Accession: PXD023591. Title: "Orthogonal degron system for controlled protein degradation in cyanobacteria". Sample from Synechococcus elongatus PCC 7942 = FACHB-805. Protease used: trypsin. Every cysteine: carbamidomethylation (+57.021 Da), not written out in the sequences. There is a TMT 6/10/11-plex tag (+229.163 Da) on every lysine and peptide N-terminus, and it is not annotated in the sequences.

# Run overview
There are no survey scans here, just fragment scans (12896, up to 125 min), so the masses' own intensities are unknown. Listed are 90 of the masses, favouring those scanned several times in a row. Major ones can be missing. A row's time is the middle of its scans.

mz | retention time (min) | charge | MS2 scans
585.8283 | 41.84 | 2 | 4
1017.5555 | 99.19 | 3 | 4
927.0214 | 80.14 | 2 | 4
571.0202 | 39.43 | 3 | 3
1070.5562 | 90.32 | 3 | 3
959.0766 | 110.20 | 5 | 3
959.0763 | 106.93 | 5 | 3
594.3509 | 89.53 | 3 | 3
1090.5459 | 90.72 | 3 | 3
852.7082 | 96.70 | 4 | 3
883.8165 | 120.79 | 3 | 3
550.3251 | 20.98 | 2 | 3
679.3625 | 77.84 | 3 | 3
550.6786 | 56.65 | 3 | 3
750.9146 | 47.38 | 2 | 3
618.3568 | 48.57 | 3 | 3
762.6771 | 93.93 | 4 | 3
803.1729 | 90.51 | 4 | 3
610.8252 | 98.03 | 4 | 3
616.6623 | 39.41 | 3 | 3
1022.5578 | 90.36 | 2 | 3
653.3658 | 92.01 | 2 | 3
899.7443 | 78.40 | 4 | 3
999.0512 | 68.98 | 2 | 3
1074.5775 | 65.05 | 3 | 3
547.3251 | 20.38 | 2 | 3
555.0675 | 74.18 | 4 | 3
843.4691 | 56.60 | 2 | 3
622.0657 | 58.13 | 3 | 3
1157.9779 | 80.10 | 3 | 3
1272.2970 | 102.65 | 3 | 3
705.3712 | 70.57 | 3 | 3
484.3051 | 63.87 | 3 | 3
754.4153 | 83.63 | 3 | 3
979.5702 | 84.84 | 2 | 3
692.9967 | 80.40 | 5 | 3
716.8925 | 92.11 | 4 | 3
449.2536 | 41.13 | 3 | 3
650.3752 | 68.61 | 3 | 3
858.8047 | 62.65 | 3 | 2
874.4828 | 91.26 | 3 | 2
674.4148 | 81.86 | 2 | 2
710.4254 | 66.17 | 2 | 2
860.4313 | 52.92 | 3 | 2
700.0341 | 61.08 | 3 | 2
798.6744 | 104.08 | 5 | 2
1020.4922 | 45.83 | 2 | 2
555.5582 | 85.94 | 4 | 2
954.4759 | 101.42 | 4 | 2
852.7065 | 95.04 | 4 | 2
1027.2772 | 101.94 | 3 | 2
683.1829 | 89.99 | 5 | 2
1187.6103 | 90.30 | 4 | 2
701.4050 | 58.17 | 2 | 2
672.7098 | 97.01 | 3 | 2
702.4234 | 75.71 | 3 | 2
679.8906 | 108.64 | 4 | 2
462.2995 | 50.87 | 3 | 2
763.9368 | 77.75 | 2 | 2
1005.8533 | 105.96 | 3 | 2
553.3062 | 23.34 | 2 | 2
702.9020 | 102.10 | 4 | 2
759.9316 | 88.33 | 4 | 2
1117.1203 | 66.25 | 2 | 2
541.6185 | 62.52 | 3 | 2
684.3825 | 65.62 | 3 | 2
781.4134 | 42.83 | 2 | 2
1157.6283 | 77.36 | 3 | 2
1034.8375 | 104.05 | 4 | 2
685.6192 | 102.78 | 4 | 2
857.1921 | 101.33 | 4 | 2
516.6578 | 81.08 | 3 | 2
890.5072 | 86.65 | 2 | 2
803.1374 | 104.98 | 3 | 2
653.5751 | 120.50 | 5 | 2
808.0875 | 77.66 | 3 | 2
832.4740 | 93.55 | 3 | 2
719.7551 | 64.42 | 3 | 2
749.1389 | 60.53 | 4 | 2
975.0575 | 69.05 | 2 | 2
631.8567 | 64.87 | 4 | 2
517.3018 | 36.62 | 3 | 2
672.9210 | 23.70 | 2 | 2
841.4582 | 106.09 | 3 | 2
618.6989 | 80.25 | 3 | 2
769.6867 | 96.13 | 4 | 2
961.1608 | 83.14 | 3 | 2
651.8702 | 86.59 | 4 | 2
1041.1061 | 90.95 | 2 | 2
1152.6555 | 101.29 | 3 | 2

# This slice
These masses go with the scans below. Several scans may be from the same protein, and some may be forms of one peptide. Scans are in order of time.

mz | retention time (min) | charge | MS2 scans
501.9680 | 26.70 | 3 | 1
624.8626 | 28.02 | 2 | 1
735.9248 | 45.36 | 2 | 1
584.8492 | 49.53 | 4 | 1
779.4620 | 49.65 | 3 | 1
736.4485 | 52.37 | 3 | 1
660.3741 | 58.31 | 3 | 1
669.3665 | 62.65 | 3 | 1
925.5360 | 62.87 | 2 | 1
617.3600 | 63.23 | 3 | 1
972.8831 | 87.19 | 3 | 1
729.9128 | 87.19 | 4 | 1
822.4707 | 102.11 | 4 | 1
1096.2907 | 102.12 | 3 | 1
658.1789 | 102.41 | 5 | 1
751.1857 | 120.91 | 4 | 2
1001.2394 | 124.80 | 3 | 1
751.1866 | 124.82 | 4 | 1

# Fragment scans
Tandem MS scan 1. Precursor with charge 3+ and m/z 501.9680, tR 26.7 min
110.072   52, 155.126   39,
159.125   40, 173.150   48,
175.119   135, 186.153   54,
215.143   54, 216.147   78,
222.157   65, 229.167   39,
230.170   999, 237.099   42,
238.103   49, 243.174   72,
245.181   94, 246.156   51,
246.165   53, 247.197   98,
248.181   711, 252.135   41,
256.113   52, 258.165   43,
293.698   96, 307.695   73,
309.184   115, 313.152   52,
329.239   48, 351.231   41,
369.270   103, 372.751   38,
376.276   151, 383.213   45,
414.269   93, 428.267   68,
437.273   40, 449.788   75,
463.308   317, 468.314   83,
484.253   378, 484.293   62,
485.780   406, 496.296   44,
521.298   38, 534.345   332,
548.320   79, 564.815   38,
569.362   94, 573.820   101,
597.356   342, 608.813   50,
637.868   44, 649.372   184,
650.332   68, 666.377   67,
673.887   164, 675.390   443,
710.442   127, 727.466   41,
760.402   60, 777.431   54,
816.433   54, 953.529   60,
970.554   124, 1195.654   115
Possible identities: {"VRELQDASK": "99%"}
From: SpoVT-AbrB domain-containing protein (Synpcc7942_2255, Q31KY4)
Fragment matches: 230.170 -> intact tag; 243.174 -> b2^2; 307.695 -> b3^2; 329.239 -> b1; 376.276 -> y1; 428.267 -> b5^2; 463.308 -> y2; 468.314 -> b2-NH3; 485.780 -> b6^2; 496.296 -> prec-NH3^3; 521.298 -> b7^2; 534.345 -> y3; 564.815 -> b8^2; 597.356 -> b3-NH3; 649.372 -> y4; 710.442 -> b4-NH3; 727.466 -> b4; 760.402 -> y5-NH3; 777.431 -> y5; 953.529 -> b6-NH3; 970.554 -> b6

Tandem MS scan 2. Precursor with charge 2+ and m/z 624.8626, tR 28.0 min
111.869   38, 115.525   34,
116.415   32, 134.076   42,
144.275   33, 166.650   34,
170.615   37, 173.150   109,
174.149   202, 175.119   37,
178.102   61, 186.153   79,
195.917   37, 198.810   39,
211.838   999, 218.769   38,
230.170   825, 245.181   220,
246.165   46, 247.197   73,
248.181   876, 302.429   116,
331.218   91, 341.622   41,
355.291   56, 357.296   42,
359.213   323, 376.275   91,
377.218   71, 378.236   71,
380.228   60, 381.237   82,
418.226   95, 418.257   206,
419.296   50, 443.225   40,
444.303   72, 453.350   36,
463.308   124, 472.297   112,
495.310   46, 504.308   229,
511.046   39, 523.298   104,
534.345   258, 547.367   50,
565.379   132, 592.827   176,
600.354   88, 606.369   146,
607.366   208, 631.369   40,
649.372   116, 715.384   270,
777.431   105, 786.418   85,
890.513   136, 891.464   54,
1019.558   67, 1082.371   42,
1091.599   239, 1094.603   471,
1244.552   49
Against scan 1, this peptide measures about 255.17 Da lighter. Recurring here: that scan's y1, y2, y3, y4 and y5. Moved by the same mass: scan 1's b4 to 472.297 (b2 here), b6 to 715.384 (b4 here).
Possible identities: {"ELQDASK": "99%"}
From: SpoVT-AbrB domain-containing protein (Synpcc7942_2255, Q31KY4)
Fragment matches: 230.170 -> intact tag; 331.218 -> a1; 359.213 -> b1; 376.275 -> y1; 444.303 -> a2; 463.308 -> y2; 472.297 -> b2; 534.345 -> y3; 600.354 -> b3; 649.372 -> y4; 715.384 -> b4; 777.431 -> y5; 786.418 -> b5; 890.513 -> y6

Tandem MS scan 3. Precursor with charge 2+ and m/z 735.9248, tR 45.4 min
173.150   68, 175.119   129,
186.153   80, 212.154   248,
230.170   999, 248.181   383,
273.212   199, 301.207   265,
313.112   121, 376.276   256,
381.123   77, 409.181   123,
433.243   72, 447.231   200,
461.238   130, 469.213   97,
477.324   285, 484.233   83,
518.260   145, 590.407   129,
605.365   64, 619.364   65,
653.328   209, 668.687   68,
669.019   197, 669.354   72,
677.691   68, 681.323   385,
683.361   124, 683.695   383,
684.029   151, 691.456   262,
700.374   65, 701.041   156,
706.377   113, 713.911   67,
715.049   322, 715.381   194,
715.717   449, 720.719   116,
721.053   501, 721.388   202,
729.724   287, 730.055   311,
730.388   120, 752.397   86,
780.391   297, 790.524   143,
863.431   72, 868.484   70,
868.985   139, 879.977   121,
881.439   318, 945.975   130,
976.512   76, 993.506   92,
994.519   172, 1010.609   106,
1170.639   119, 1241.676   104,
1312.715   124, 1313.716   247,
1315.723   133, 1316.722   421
Possible identities: {"ACGYVTITK": "99%"}
From: SpoVT-AbrB domain-containing protein (Synpcc7942_2255, Q31KY4)
Fragment matches: 230.170 -> intact tag; 273.212 -> a1; 301.207 -> b1; 376.276 -> y1; 381.123 -> int(CGY); 433.243 -> a2; 461.238 -> b2; 477.324 -> y2; 518.260 -> b3; 590.407 -> y3; 653.328 -> a4; 681.323 -> b4; 691.456 -> y4; 752.397 -> a5; 780.391 -> b5; 790.524 -> y5; 863.431 -> b6-H2O; 881.439 -> b6; 976.512 -> b7-H2O; 994.519 -> b7; 1010.609 -> y7; 1170.639 -> y8

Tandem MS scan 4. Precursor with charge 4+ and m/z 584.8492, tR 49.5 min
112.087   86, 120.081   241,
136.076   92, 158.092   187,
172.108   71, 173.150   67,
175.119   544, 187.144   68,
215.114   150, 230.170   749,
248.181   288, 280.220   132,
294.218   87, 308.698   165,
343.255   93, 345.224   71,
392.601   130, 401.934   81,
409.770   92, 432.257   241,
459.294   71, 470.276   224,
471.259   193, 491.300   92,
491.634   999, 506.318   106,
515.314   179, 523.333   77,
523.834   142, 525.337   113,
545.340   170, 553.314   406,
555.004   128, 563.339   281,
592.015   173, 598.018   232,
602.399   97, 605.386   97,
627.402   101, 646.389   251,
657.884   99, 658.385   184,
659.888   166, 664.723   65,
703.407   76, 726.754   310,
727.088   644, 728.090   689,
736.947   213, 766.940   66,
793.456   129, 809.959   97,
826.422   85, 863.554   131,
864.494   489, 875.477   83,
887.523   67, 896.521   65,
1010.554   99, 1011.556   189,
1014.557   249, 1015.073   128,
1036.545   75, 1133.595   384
Possible identities: {"KMGAKPGDAFTISLGR": "99%"}
From: SpoVT-AbrB domain-containing protein (Synpcc7942_2255, Q31KY4)
Fragment matches: 112.087 -> immonium R-NH3; 120.081 -> immonium F; 158.092 -> y1-NH3; 175.119 -> y1; 215.114 -> y2-NH3; 230.170 -> intact tag; 294.218 -> b1^2; 345.224 -> y3; 401.934 -> b5^3; 432.257 -> y4; 491.634 -> b8^3; 515.314 -> b9^3; 545.340 -> y5; 598.018 -> b11^3; 602.399 -> b5^2; 646.389 -> y6; 664.723 -> b13^3; 736.947 -> b8^2; 793.456 -> y7; 809.959 -> y14^2; 864.494 -> y8; 875.477 -> y15^2; 887.523 -> b11-H2O^2; 896.521 -> b11^2; 1036.545 -> y10; 1133.595 -> y11

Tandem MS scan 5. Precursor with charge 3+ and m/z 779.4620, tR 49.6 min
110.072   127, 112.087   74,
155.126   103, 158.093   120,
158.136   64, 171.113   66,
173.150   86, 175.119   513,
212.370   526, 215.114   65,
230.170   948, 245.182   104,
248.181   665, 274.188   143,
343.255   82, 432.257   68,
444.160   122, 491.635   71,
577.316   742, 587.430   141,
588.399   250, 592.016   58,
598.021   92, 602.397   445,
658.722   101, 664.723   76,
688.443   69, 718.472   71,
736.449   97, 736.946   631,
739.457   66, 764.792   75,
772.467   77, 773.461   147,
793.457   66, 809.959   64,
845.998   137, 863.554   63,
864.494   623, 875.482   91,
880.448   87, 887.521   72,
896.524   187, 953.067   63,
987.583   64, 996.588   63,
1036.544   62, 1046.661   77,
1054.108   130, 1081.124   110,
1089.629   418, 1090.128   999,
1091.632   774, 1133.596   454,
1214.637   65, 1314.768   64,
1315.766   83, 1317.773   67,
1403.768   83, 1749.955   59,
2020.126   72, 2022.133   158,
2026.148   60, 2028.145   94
The same neutral mass as scan 4, at another charge and at about the same time. Recurring here: scan 4's y1, y4, y7, y8, y10, y11, y14^2 and y15^2.
Possible identities: {"KMGAKPGDAFTISLGR": "99%"}
From: SpoVT-AbrB domain-containing protein (Synpcc7942_2255, Q31KY4)
Fragment matches: 112.087 -> immonium R-NH3; 158.093 -> y1-NH3; 175.119 -> y1; 215.114 -> y2-NH3; 230.170 -> intact tag; 432.257 -> y4; 587.430 -> b1; 602.397 -> b5^2; 718.472 -> b2; 736.946 -> b8^2; 772.467 -> b9^2; 773.461 -> prec-H2O^3; 793.457 -> y7; 809.959 -> y14^2; 845.998 -> b10^2; 864.494 -> y8; 875.482 -> y15^2; 887.521 -> b11-H2O^2; 896.524 -> b11^2; 953.067 -> b12^2; 987.583 -> b13-H2O^2; 996.588 -> b13^2; 1036.544 -> y10; 1133.596 -> y11; 1749.955 -> y15

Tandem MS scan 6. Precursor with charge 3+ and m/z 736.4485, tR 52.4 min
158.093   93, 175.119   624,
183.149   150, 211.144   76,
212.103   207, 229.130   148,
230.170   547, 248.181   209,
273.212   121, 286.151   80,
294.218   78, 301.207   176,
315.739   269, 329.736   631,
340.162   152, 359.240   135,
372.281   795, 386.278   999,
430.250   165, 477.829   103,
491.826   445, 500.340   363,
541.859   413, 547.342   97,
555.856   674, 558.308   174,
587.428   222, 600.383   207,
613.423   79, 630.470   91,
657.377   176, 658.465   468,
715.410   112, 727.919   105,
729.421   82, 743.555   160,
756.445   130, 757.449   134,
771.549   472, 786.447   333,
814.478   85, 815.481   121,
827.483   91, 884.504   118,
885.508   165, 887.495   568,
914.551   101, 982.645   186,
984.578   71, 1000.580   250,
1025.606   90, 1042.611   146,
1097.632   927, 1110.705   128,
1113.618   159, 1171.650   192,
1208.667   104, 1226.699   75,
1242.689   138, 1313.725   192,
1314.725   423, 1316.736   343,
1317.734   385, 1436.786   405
Possible identities: {"KAIPNQPLTGEALLQR": "99%"}
From: SpoVT-AbrB domain-containing protein (Synpcc7942_2255, Q31KY4)
Fragment matches: 158.093 -> y1-NH3; 175.119 -> y1; 183.149 -> int(IP-CO); 211.144 -> int(IP); 212.103 -> int(PN); 230.170 -> intact tag; 286.151 -> y2-NH3; 294.218 -> b1^2; 329.736 -> b2^2; 340.162 -> int(PNQ); 386.278 -> b3^2; 491.826 -> b5^2; 547.342 -> b6-NH3^2; 555.856 -> b6^2; 587.428 -> b1; 600.383 -> y5; 630.470 -> a2; 658.465 -> b2; 729.421 -> y6; 743.555 -> a3; 771.549 -> b3; 786.447 -> y7; 887.495 -> y8; 982.645 -> b5; 1000.580 -> y9; 1097.632 -> y10; 1110.705 -> b6; 1208.667 -> y11-NH3; 1436.786 -> y13
Likely interfering peptide: AEQVVAGVELAR (2+, m/z 735.93): 359.240 -> y3; 430.250 -> b2; 558.308 -> b3; 657.377 -> b4; 715.410 -> y7; 756.445 -> b5; 814.478 -> y8; 827.483 -> b6; 884.504 -> b7

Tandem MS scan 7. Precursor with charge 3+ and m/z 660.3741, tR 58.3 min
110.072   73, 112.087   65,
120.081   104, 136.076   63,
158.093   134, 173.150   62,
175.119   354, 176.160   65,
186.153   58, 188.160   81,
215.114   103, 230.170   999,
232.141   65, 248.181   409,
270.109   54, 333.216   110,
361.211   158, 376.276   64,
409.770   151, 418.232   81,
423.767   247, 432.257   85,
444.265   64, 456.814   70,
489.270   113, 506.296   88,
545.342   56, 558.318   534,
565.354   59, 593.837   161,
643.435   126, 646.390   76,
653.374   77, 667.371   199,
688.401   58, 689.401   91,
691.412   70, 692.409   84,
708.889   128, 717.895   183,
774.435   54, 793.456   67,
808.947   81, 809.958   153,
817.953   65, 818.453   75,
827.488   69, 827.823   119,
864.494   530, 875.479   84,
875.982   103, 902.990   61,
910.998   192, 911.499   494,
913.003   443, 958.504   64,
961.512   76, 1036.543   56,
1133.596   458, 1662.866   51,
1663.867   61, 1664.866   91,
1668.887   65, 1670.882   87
Relative to scan 5, this peptide measures about 357.26 Da lighter. Recurring here: scan 5's y1, y4, y7, y8, y10, y11 and y14^2. Shifted by that mass, divided by the ion's charge: that scan's b2 to 361.211 (b1 here), b5^2 to 423.767 (b4^2 here), b8^2 to 558.318 (b7^2 here), b9^2 to 593.837 (b8^2 here), b10^2 to 667.371 (b9^2 here).
Possible identities: {"MGAKPGDAFTISLGR": "99%"}
From: SpoVT-AbrB domain-containing protein (Synpcc7942_2255, Q31KY4)
Fragment matches: 112.087 -> immonium R-NH3; 120.081 -> immonium F; 158.093 -> y1-NH3; 175.119 -> y1; 215.114 -> y2-NH3; 230.170 -> intact tag; 232.141 -> y2; 270.109 -> int(PGD); 333.216 -> a1; 361.211 -> b1; 418.232 -> b2; 423.767 -> b4^2; 432.257 -> y4; 489.270 -> b3; 545.342 -> y5; 558.318 -> b7^2; 593.837 -> b8^2; 646.390 -> y6; 667.371 -> b9^2; 708.889 -> b10-H2O^2; 717.895 -> b10^2; 774.435 -> b11^2; 793.456 -> y7; 808.947 -> b12-H2O^2; 809.958 -> y14^2; 817.953 -> b12^2; 818.453 -> b12^2 isotope; 864.494 -> y8; 961.512 -> y9-H2O; 1036.543 -> y10; 1133.596 -> y11

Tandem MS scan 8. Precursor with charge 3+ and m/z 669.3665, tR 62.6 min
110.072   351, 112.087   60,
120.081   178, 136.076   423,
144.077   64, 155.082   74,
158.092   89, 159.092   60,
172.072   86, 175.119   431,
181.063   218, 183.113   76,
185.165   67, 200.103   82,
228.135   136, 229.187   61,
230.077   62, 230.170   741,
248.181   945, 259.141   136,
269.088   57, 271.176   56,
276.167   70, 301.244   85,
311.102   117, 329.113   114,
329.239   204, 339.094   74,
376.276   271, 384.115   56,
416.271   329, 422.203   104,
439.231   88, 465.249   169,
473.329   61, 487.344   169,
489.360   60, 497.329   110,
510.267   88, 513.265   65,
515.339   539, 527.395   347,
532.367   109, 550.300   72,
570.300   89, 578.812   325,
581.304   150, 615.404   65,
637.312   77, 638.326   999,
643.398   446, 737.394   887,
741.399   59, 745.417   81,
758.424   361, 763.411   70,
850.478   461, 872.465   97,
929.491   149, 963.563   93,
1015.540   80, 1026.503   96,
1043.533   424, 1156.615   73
Possible identities: {"VSVQDNGNLLVGAAYTR": "99%"}
From: SpoVT-AbrB domain-containing protein (Synpcc7942_2255, Q31KY4)
Fragment matches: 112.087 -> immonium R-NH3; 136.076 -> immonium Y; 144.077 -> int(NG-CO); 158.092 -> y1-NH3; 172.072 -> int(NG); 175.119 -> y1; 200.103 -> int(GAA); 228.135 -> int(VQ); 230.077 -> int(DN); 230.170 -> intact tag; 259.141 -> y2-NH3; 276.167 -> y2; 301.244 -> a1; 329.239 -> b1; 416.271 -> b2; 422.203 -> y3-NH3; 439.231 -> y3; 487.344 -> a3; 497.329 -> b3-H2O; 510.267 -> y4; 515.339 -> b3; 581.304 -> y5; 615.404 -> a4; 638.326 -> y6; 643.398 -> b4; 737.394 -> y7; 741.399 -> b5-NH3; 758.424 -> b5; 850.478 -> y8; 872.465 -> b6; 929.491 -> b7; 963.563 -> y9; 1015.540 -> a8; 1026.503 -> b8-NH3; 1043.533 -> b8; 1156.615 -> b9

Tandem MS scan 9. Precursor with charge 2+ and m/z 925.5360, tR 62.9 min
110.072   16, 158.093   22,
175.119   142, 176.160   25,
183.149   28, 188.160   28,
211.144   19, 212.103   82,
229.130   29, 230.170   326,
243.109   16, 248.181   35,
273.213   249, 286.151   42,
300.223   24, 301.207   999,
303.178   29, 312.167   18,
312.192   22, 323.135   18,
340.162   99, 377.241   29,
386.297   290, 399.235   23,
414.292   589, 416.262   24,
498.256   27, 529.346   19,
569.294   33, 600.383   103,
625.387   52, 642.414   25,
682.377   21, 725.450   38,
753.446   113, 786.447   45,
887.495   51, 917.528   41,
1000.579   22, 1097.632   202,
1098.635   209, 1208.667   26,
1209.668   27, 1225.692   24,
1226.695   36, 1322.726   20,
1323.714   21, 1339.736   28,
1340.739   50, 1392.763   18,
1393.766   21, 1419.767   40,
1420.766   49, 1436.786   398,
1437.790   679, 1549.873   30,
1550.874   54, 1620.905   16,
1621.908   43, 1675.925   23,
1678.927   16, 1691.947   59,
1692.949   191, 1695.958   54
Relative to scan 6, this peptide measures about 357.27 Da lighter. Shared peaks include that scan's y1, y5, y7, y8, y9, y10 and y13. Shifted by that mass: that scan's b2 to 301.207 (b1 here), b3 to 414.292 (b2 here), b5 to 625.387 (b4 here), b6 to 753.446 (b5 here).
Possible identities: {"AIPNQPLTGEALLQR": "99%"}
From: SpoVT-AbrB domain-containing protein (Synpcc7942_2255, Q31KY4)
Fragment matches: 158.093 -> y1-NH3; 175.119 -> y1; 183.149 -> int(IP-CO); 211.144 -> int(IP); 212.103 -> int(PN); 230.170 -> intact tag; 243.109 -> int(NQ); 273.213 -> a1; 286.151 -> y2-NH3; 301.207 -> b1; 303.178 -> y2; 312.192 -> int(PLT); 340.162 -> int(PNQ); 386.297 -> a2; 399.235 -> y3-NH3; 414.292 -> b2; 416.262 -> y3; 498.256 -> int(PLTGE); 529.346 -> y4; 569.294 -> int(PLTGEA); 600.383 -> y5; 625.387 -> b4; 725.450 -> a5; 753.446 -> b5; 786.447 -> y7; 887.495 -> y8; 1000.579 -> y9; 1097.632 -> y10; 1098.635 -> y10 isotope; 1208.667 -> y11-NH3; 1209.668 -> y11-NH3 isotope; 1225.692 -> y11; 1226.695 -> y11 isotope; 1339.736 -> y12; 1419.767 -> y13-NH3; 1420.766 -> y13-NH3 isotope; 1436.786 -> y13; 1437.790 -> y13 isotope; 1549.873 -> y14; 1550.874 -> y14 isotope

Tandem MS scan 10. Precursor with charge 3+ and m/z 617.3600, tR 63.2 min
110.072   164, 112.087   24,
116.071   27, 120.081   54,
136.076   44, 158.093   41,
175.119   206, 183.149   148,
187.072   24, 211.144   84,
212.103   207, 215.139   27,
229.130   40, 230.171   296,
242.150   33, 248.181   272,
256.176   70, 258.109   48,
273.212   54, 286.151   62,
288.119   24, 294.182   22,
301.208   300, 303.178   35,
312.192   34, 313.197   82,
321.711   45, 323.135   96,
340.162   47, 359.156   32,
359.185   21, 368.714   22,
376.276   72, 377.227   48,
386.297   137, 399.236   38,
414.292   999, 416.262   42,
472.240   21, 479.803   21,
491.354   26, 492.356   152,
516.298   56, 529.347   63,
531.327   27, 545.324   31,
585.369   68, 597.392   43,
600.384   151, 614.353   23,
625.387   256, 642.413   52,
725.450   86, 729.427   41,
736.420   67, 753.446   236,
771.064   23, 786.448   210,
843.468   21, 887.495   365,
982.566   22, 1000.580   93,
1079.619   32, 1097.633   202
The same neutral mass as scan 9, in a different charge state and at about the same time. Shared peaks include that scan's y2, y3, y4, y5, y7, y8, y9 and y10.
Possible identities: {"AIPNQPLTGEALLQR": "99%"}
From: SpoVT-AbrB domain-containing protein (Synpcc7942_2255, Q31KY4)
Fragment matches: 112.087 -> immonium R-NH3; 158.093 -> y1-NH3; 175.119 -> y1; 183.149 -> int(IP-CO); 187.072 -> int(GE); 211.144 -> int(IP); 212.103 -> int(PN); 215.139 -> int(LT); 230.171 -> intact tag; 242.150 -> int(LQ); 258.109 -> int(GEA); 273.212 -> a1; 286.151 -> y2-NH3; 288.119 -> int(TGE); 294.182 -> int(PLT-H2O); 301.208 -> b1; 303.178 -> y2; 312.192 -> int(PLT); 340.162 -> int(PNQ); 359.156 -> int(TGEA); 386.297 -> a2; 399.236 -> y3-NH3; 414.292 -> b2; 416.262 -> y3; 529.347 -> y4; 597.392 -> a4; 600.384 -> y5; 625.387 -> b4; 725.450 -> a5; 729.427 -> y6; 736.420 -> b5-NH3; 753.446 -> b5; 786.448 -> y7; 887.495 -> y8; 982.566 -> y9-H2O; 1000.580 -> y9; 1079.619 -> y10-H2O; 1097.633 -> y10

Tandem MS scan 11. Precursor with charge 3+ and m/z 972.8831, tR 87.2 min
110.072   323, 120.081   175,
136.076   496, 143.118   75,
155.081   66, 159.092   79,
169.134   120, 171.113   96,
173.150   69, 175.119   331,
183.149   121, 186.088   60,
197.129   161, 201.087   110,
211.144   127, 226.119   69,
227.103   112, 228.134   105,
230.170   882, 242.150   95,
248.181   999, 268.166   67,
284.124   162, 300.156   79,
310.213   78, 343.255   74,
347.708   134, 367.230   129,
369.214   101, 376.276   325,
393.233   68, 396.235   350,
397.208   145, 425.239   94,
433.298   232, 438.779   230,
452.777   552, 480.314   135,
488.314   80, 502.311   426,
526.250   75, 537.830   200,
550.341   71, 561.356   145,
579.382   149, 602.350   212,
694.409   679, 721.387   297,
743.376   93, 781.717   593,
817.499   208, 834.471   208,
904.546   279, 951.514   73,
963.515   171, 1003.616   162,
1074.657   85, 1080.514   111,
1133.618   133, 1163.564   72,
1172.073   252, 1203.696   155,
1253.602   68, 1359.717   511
Possible identities: {"HLVDPLVAELQLPEGIELCQGK": "99%"}
From: Peptidase M14, carboxypeptidase A (SEC0015, Q8KPU3)
Fragment matches: 110.072 -> immonium H; 143.118 -> int(VA-CO); 171.113 -> int(VA); 183.149 -> int(PL-CO); 186.088 -> int(QG); 201.087 -> int(AE); 211.144 -> int(PL); 227.103 -> int(PE); 230.170 -> intact tag; 242.150 -> int(LQ); 284.124 -> int(PEG); 300.156 -> int(VAE); 310.213 -> int(PLV); 347.708 -> b4^2; 367.230 -> b1; 376.276 -> y1; 396.235 -> b5^2; 397.208 -> int(LPEG); 425.239 -> int(LVDP); 433.298 -> y2; 452.777 -> b6^2; 480.314 -> b2; 502.311 -> b7^2; 526.250 -> int(PEGIE); 537.830 -> b8^2; 561.356 -> y3; 579.382 -> b3; 602.350 -> b9^2; 694.409 -> b4; 721.387 -> y4; 834.471 -> y5; 904.546 -> b6; 963.515 -> y6; 1003.616 -> b7; 1074.657 -> b8; 1133.618 -> y8; 1203.696 -> b9; 1359.717 -> y10

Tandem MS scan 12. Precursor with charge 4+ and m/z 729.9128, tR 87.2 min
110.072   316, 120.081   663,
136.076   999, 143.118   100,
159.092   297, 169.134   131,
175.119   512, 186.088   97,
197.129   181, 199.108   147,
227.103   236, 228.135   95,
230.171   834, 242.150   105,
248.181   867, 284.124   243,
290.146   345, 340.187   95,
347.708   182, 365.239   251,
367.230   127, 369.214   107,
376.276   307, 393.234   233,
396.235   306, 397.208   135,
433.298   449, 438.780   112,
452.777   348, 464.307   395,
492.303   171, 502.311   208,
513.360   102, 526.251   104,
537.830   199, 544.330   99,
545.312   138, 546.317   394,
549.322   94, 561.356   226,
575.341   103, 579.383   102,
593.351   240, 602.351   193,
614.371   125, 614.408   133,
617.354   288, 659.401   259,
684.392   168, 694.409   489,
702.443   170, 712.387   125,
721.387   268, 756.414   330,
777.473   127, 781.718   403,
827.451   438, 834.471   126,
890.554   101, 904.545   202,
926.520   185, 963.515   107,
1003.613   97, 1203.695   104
Same neutral mass as scan 11, in a different charge state and at about the same time. Recurring here: scan 11's b9, b9^2, y1, y2, y3, y4, y5 and y6.
Possible identities: {"HLVDPLVAELQLPEGIELCQGK": "99%"}
From: Peptidase M14, carboxypeptidase A (SEC0015, Q8KPU3)
Fragment matches: 110.072 -> immonium H; 230.171 -> intact tag; 284.124 -> int(PEG); 340.187 -> int(LPE); 347.708 -> b4^2; 367.230 -> b1; 376.276 -> y1; 396.235 -> b5^2; 397.208 -> int(LPEG); 433.298 -> y2; 452.777 -> b6^2; 502.311 -> b7^2; 526.251 -> int(PEGIE); 537.830 -> b8^2; 544.330 -> y3-NH3; 561.356 -> y3; 579.383 -> b3; 593.351 -> b9-H2O^2; 602.351 -> b9^2; 694.409 -> b4; 721.387 -> y4; 834.471 -> y5; 904.545 -> b6; 963.515 -> y6; 1003.613 -> b7; 1203.695 -> b9

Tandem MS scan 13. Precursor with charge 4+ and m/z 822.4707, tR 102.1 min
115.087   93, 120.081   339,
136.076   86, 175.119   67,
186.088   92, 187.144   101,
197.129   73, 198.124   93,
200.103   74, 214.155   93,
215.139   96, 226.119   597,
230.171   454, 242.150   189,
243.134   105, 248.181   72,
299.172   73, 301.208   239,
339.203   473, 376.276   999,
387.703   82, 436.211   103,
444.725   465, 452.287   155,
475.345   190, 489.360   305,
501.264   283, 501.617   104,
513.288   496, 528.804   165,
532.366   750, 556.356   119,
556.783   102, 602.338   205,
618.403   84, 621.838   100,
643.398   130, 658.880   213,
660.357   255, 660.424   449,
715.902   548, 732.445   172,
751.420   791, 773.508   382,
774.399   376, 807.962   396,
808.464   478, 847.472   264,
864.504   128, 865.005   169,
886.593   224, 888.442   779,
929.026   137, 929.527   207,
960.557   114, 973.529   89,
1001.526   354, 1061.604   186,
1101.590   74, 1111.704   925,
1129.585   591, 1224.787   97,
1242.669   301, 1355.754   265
Possible identities: {"ERVNSLQFLNALLEAQGITLDNELK": "99%"}
From: SpoVT-AbrB domain-containing protein (Synpcc7942_2255, Q31KY4)
Fragment matches: 120.081 -> immonium F; 230.171 -> intact tag; 299.172 -> int(LNA); 376.276 -> y1; 489.360 -> y2; 528.804 -> b7^2; 602.338 -> b8^2; 618.403 -> y3; 658.880 -> b9^2; 715.902 -> b10^2; 732.445 -> y4; 751.420 -> b11^2; 807.962 -> b12^2; 808.464 -> b12^2 isotope; 847.472 -> y5; 864.504 -> b13^2; 865.005 -> b13^2 isotope; 929.026 -> b14^2; 929.527 -> b14^2 isotope; 960.557 -> y6; 1061.604 -> y7
Likely interfering peptide: APDFNNLQILPQLLQGVK (3+, m/z 822.83): 475.345 -> y2; 513.288 -> b3; 532.366 -> y3; 660.357 -> b4; 660.424 -> y4; 773.508 -> y5; 774.399 -> b5; 886.593 -> y6; 888.442 -> b6; 1001.526 -> b7; 1111.704 -> y8; 1129.585 -> b8; 1224.787 -> y9; 1242.669 -> b9; 1355.754 -> b10

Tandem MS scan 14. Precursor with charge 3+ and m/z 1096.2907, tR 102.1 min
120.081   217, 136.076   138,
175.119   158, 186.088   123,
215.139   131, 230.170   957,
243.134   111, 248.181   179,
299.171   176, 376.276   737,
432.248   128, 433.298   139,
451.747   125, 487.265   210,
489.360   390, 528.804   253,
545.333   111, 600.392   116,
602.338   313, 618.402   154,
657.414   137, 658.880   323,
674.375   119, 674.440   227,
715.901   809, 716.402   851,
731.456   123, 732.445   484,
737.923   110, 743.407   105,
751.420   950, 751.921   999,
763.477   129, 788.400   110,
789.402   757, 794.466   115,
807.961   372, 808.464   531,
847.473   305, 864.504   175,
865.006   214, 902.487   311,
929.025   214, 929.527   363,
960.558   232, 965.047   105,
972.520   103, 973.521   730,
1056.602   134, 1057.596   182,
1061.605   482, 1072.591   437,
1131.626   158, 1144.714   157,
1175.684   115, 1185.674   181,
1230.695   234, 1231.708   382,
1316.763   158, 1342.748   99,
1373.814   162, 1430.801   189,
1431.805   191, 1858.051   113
Same neutral mass as scan 13, in a different charge state and at about the same time. Shared peaks include that scan's b14^2, y1, y2, y3, y4, y5, y6 and y7.
Possible identities: {"ERVNSLQFLNALLEAQGITLDNELK": "99%"}
From: SpoVT-AbrB domain-containing protein (Synpcc7942_2255, Q31KY4)
Fragment matches: 120.081 -> immonium F; 186.088 -> int(NA); 215.139 -> int(IT); 230.170 -> intact tag; 243.134 -> int(LE); 299.171 -> int(LNA); 376.276 -> y1; 489.360 -> y2; 528.804 -> b7^2; 600.392 -> y3-H2O; 602.338 -> b8^2; 618.402 -> y3; 658.880 -> b9^2; 715.901 -> b10^2; 716.402 -> b10^2 isotope; 732.445 -> y4; 751.420 -> b11^2; 751.921 -> b11^2 isotope; 807.961 -> b12^2; 808.464 -> b12^2 isotope; 847.473 -> y5; 864.504 -> b13^2; 865.006 -> b13^2 isotope; 929.025 -> b14^2; 929.527 -> b14^2 isotope; 960.558 -> y6; 1056.602 -> b7; 1061.605 -> y7; 1231.708 -> y9; 1316.763 -> b9; 1342.748 -> y10-NH3; 1430.801 -> b10; 1431.805 -> b10 isotope

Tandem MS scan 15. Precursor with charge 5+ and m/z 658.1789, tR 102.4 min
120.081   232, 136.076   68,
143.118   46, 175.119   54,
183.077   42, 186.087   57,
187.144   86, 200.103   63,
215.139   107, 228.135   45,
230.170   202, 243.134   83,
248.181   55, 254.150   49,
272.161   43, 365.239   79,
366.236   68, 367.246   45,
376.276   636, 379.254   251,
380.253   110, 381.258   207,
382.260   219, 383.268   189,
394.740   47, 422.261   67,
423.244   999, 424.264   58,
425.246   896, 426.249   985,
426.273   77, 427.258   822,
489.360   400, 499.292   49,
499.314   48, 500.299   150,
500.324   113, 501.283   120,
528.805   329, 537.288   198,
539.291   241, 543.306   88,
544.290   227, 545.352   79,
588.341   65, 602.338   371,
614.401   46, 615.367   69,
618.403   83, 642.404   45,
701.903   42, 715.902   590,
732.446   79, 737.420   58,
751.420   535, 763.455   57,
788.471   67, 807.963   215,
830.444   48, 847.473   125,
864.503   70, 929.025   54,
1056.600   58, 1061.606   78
The same neutral mass as scan 13, in a different charge state and at about the same time. The peaks in common include scan 13's b13^2, b14^2, y1, y2, y3, y4, y5 and y7.
Possible identities: {"ERVNSLQFLNALLEAQGITLDNELK": "99%"}
From: SpoVT-AbrB domain-containing protein (Synpcc7942_2255, Q31KY4)
Fragment matches: 120.081 -> immonium F; 230.170 -> intact tag; 254.150 -> int(GIT-H2O); 272.161 -> int(GIT); 376.276 -> y1; 427.258 -> int(ALLE); 489.360 -> y2; 528.805 -> b7^2; 602.338 -> b8^2; 618.403 -> y3; 715.902 -> b10^2; 732.446 -> y4; 751.420 -> b11^2; 807.963 -> b12^2; 830.444 -> y5-NH3; 847.473 -> y5; 864.503 -> b13^2; 929.025 -> b14^2; 1056.600 -> b7; 1061.606 -> y7

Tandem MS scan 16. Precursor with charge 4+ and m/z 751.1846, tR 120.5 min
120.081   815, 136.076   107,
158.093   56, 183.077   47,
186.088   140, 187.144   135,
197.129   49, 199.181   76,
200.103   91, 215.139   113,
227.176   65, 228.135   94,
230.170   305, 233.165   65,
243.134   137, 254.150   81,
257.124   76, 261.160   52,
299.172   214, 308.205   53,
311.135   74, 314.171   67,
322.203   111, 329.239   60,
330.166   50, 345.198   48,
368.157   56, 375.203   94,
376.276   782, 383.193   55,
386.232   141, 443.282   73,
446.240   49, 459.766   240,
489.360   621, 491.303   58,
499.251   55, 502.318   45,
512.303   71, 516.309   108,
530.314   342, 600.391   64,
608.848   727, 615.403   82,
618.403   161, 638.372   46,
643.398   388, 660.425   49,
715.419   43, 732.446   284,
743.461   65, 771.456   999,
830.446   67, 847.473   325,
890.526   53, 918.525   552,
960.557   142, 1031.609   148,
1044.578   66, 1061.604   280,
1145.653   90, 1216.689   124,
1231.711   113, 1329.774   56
Relative to scan 14, the neutral mass is about 285.14 Da lighter. Recurring here: scan 14's y1, y2, y3, y4, y5, y6, y7 and y9. Moved by the same mass: scan 14's b7 to 771.456 (b5 here), b9 to 1031.609 (b7 here), b10 to 1145.653 (b8 here).
Possible identities: {"VNSLQFLNALLEAQGITLDNELK": "99%"}
From: SpoVT-AbrB domain-containing protein (Synpcc7942_2255, Q31KY4)
Fragment matches: 120.081 -> immonium F; 158.093 -> int(NA-CO); 186.088 -> int(NA); 187.144 -> int(IT-CO); 197.129 -> int(IT-H2O); 199.181 -> int(LL-CO); 200.103 -> int(AQ); 215.139 -> int(IT); 227.176 -> int(LL); 228.135 -> int(LN); 230.170 -> intact tag; 233.165 -> int(FL-CO); 243.134 -> int(LE); 257.124 -> int(AQG); 261.160 -> int(FL); 299.172 -> int(LNA); 314.171 -> int(LEA); 329.239 -> b1; 330.166 -> int(TLD); 375.203 -> int(FLN); 376.276 -> y1; 443.282 -> b2; 446.240 -> int(FLNA); 489.360 -> y2; 502.318 -> a3; 512.303 -> b3-H2O; 530.314 -> b3; 600.391 -> y3-H2O; 615.403 -> a4; 618.403 -> y3; 643.398 -> b4; 715.419 -> y4-NH3; 732.446 -> y4; 743.461 -> a5; 771.456 -> b5; 830.446 -> y5-NH3; 847.473 -> y5; 890.526 -> a6; 918.525 -> b6; 960.557 -> y6; 1031.609 -> b7; 1044.578 -> y7-NH3; 1061.604 -> y7; 1145.653 -> b8; 1216.689 -> b9; 1231.711 -> y9; 1329.774 -> b10

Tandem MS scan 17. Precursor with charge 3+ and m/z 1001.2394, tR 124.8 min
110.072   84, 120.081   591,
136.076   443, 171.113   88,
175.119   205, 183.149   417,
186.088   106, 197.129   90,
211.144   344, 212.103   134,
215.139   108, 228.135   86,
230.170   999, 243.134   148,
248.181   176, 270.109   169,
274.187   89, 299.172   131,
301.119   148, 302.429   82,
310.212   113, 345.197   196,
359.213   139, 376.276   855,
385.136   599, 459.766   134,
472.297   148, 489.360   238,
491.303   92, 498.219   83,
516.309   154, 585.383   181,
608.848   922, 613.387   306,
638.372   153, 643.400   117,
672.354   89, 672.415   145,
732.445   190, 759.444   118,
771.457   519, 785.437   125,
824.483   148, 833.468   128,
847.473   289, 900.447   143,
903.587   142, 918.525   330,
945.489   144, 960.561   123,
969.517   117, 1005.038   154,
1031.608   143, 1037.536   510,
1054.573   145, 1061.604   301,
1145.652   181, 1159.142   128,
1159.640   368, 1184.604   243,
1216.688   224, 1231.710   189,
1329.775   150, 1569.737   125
Same neutral mass as scan 16, in a different charge state, but 4 min later. Recurring here: that scan's b10, y1, y2, y4, y5, y6, y7 and y9.
Possible identities: {"VNSLQFLNALLEAQGITLDNELK": "99%"}
From: SpoVT-AbrB domain-containing protein (Synpcc7942_2255, Q31KY4)
Fragment matches: 120.081 -> immonium F; 230.170 -> intact tag; 299.172 -> int(LNA); 376.276 -> y1; 489.360 -> y2; 643.400 -> b4; 732.445 -> y4; 771.457 -> b5; 847.473 -> y5; 918.525 -> b6; 960.561 -> y6; 1031.608 -> b7; 1061.604 -> y7; 1145.652 -> b8; 1216.688 -> b9; 1231.710 -> y9; 1329.775 -> b10

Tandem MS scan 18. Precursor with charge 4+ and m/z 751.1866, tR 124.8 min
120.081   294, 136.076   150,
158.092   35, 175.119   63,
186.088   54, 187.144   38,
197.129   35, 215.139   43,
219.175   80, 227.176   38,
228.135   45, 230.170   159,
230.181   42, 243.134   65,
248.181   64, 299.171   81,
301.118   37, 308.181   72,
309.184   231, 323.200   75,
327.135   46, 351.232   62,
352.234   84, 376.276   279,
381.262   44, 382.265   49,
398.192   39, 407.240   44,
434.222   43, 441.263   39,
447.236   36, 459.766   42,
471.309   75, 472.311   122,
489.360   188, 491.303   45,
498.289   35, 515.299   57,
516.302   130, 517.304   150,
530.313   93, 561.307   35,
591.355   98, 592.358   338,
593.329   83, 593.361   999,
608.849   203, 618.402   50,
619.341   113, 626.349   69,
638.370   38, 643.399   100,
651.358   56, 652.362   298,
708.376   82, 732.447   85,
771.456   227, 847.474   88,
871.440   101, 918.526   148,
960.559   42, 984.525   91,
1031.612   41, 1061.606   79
The same precursor as scan 16, but 4 min later. Shared peaks include scan 16's b7, y1, y2, y3, y4, y5, y6 and y7.
Possible identities: {"VNSLQFLNALLEAQGITLDNELK": "90%"}
From: SpoVT-AbrB domain-containing protein (Synpcc7942_2255, Q31KY4)
Fragment matches: 120.081 -> immonium F; 230.170 -> intact tag; 299.171 -> int(LNA); 376.276 -> y1; 489.360 -> y2; 530.313 -> b3; 618.402 -> y3; 643.399 -> b4; 732.447 -> y4; 771.456 -> b5; 847.474 -> y5; 918.526 -> b6; 960.559 -> y6; 1031.612 -> b7; 1061.606 -> y7

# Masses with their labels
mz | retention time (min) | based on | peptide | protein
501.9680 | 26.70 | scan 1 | VRELQDASK | SpoVT-AbrB domain-containing protein (Q31KY4)
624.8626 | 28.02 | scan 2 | ELQDASK | SpoVT-AbrB domain-containing protein (Q31KY4)
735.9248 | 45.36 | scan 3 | ACGYVTITK | SpoVT-AbrB domain-containing protein (Q31KY4)
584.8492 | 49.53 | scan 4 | KMGAKPGDAFTISLGR | SpoVT-AbrB domain-containing protein (Q31KY4)
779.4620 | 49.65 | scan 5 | KMGAKPGDAFTISLGR | SpoVT-AbrB domain-containing protein (Q31KY4)
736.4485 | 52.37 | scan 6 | KAIPNQPLTGEALLQR | SpoVT-AbrB domain-containing protein (Q31KY4)
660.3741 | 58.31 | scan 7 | MGAKPGDAFTISLGR | SpoVT-AbrB domain-containing protein (Q31KY4)
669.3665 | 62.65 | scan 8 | VSVQDNGNLLVGAAYTR | SpoVT-AbrB domain-containing protein (Q31KY4)
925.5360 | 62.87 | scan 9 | AIPNQPLTGEALLQR | SpoVT-AbrB domain-containing protein (Q31KY4)
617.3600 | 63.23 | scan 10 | AIPNQPLTGEALLQR | SpoVT-AbrB domain-containing protein (Q31KY4)
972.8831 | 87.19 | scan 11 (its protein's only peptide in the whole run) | HLVDPLVAELQLPEGIELCQGK | Peptidase M14, carboxypeptidase A (Q8KPU3) (rests on one peptide)
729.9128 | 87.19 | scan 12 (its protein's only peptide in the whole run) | HLVDPLVAELQLPEGIELCQGK | Peptidase M14, carboxypeptidase A (Q8KPU3) (rests on one peptide)
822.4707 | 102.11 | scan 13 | ERVNSLQFLNALLEAQGITLDNELK | SpoVT-AbrB domain-containing protein (Q31KY4)
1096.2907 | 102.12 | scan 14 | ERVNSLQFLNALLEAQGITLDNELK | SpoVT-AbrB domain-containing protein (Q31KY4)
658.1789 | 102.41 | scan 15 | ERVNSLQFLNALLEAQGITLDNELK | SpoVT-AbrB domain-containing protein (Q31KY4)
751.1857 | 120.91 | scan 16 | VNSLQFLNALLEAQGITLDNELK | SpoVT-AbrB domain-containing protein (Q31KY4)
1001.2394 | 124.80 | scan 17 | VNSLQFLNALLEAQGITLDNELK | SpoVT-AbrB domain-containing protein (Q31KY4)
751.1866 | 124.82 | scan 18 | VNSLQFLNALLEAQGITLDNELK | SpoVT-AbrB domain-containing protein (Q31KY4)

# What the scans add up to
- Scans 1, 2, 3, 4, 5, 6, 7, 8, 9, 10, 13, 14, 15, 16, 17 and 18: 10 peptides of SpoVT-AbrB domain-containing protein (Synpcc7942_2255, Q31KY4). These scans cover residues 4-28, 34-42, 46-70 and 84-116 of its 134 residues.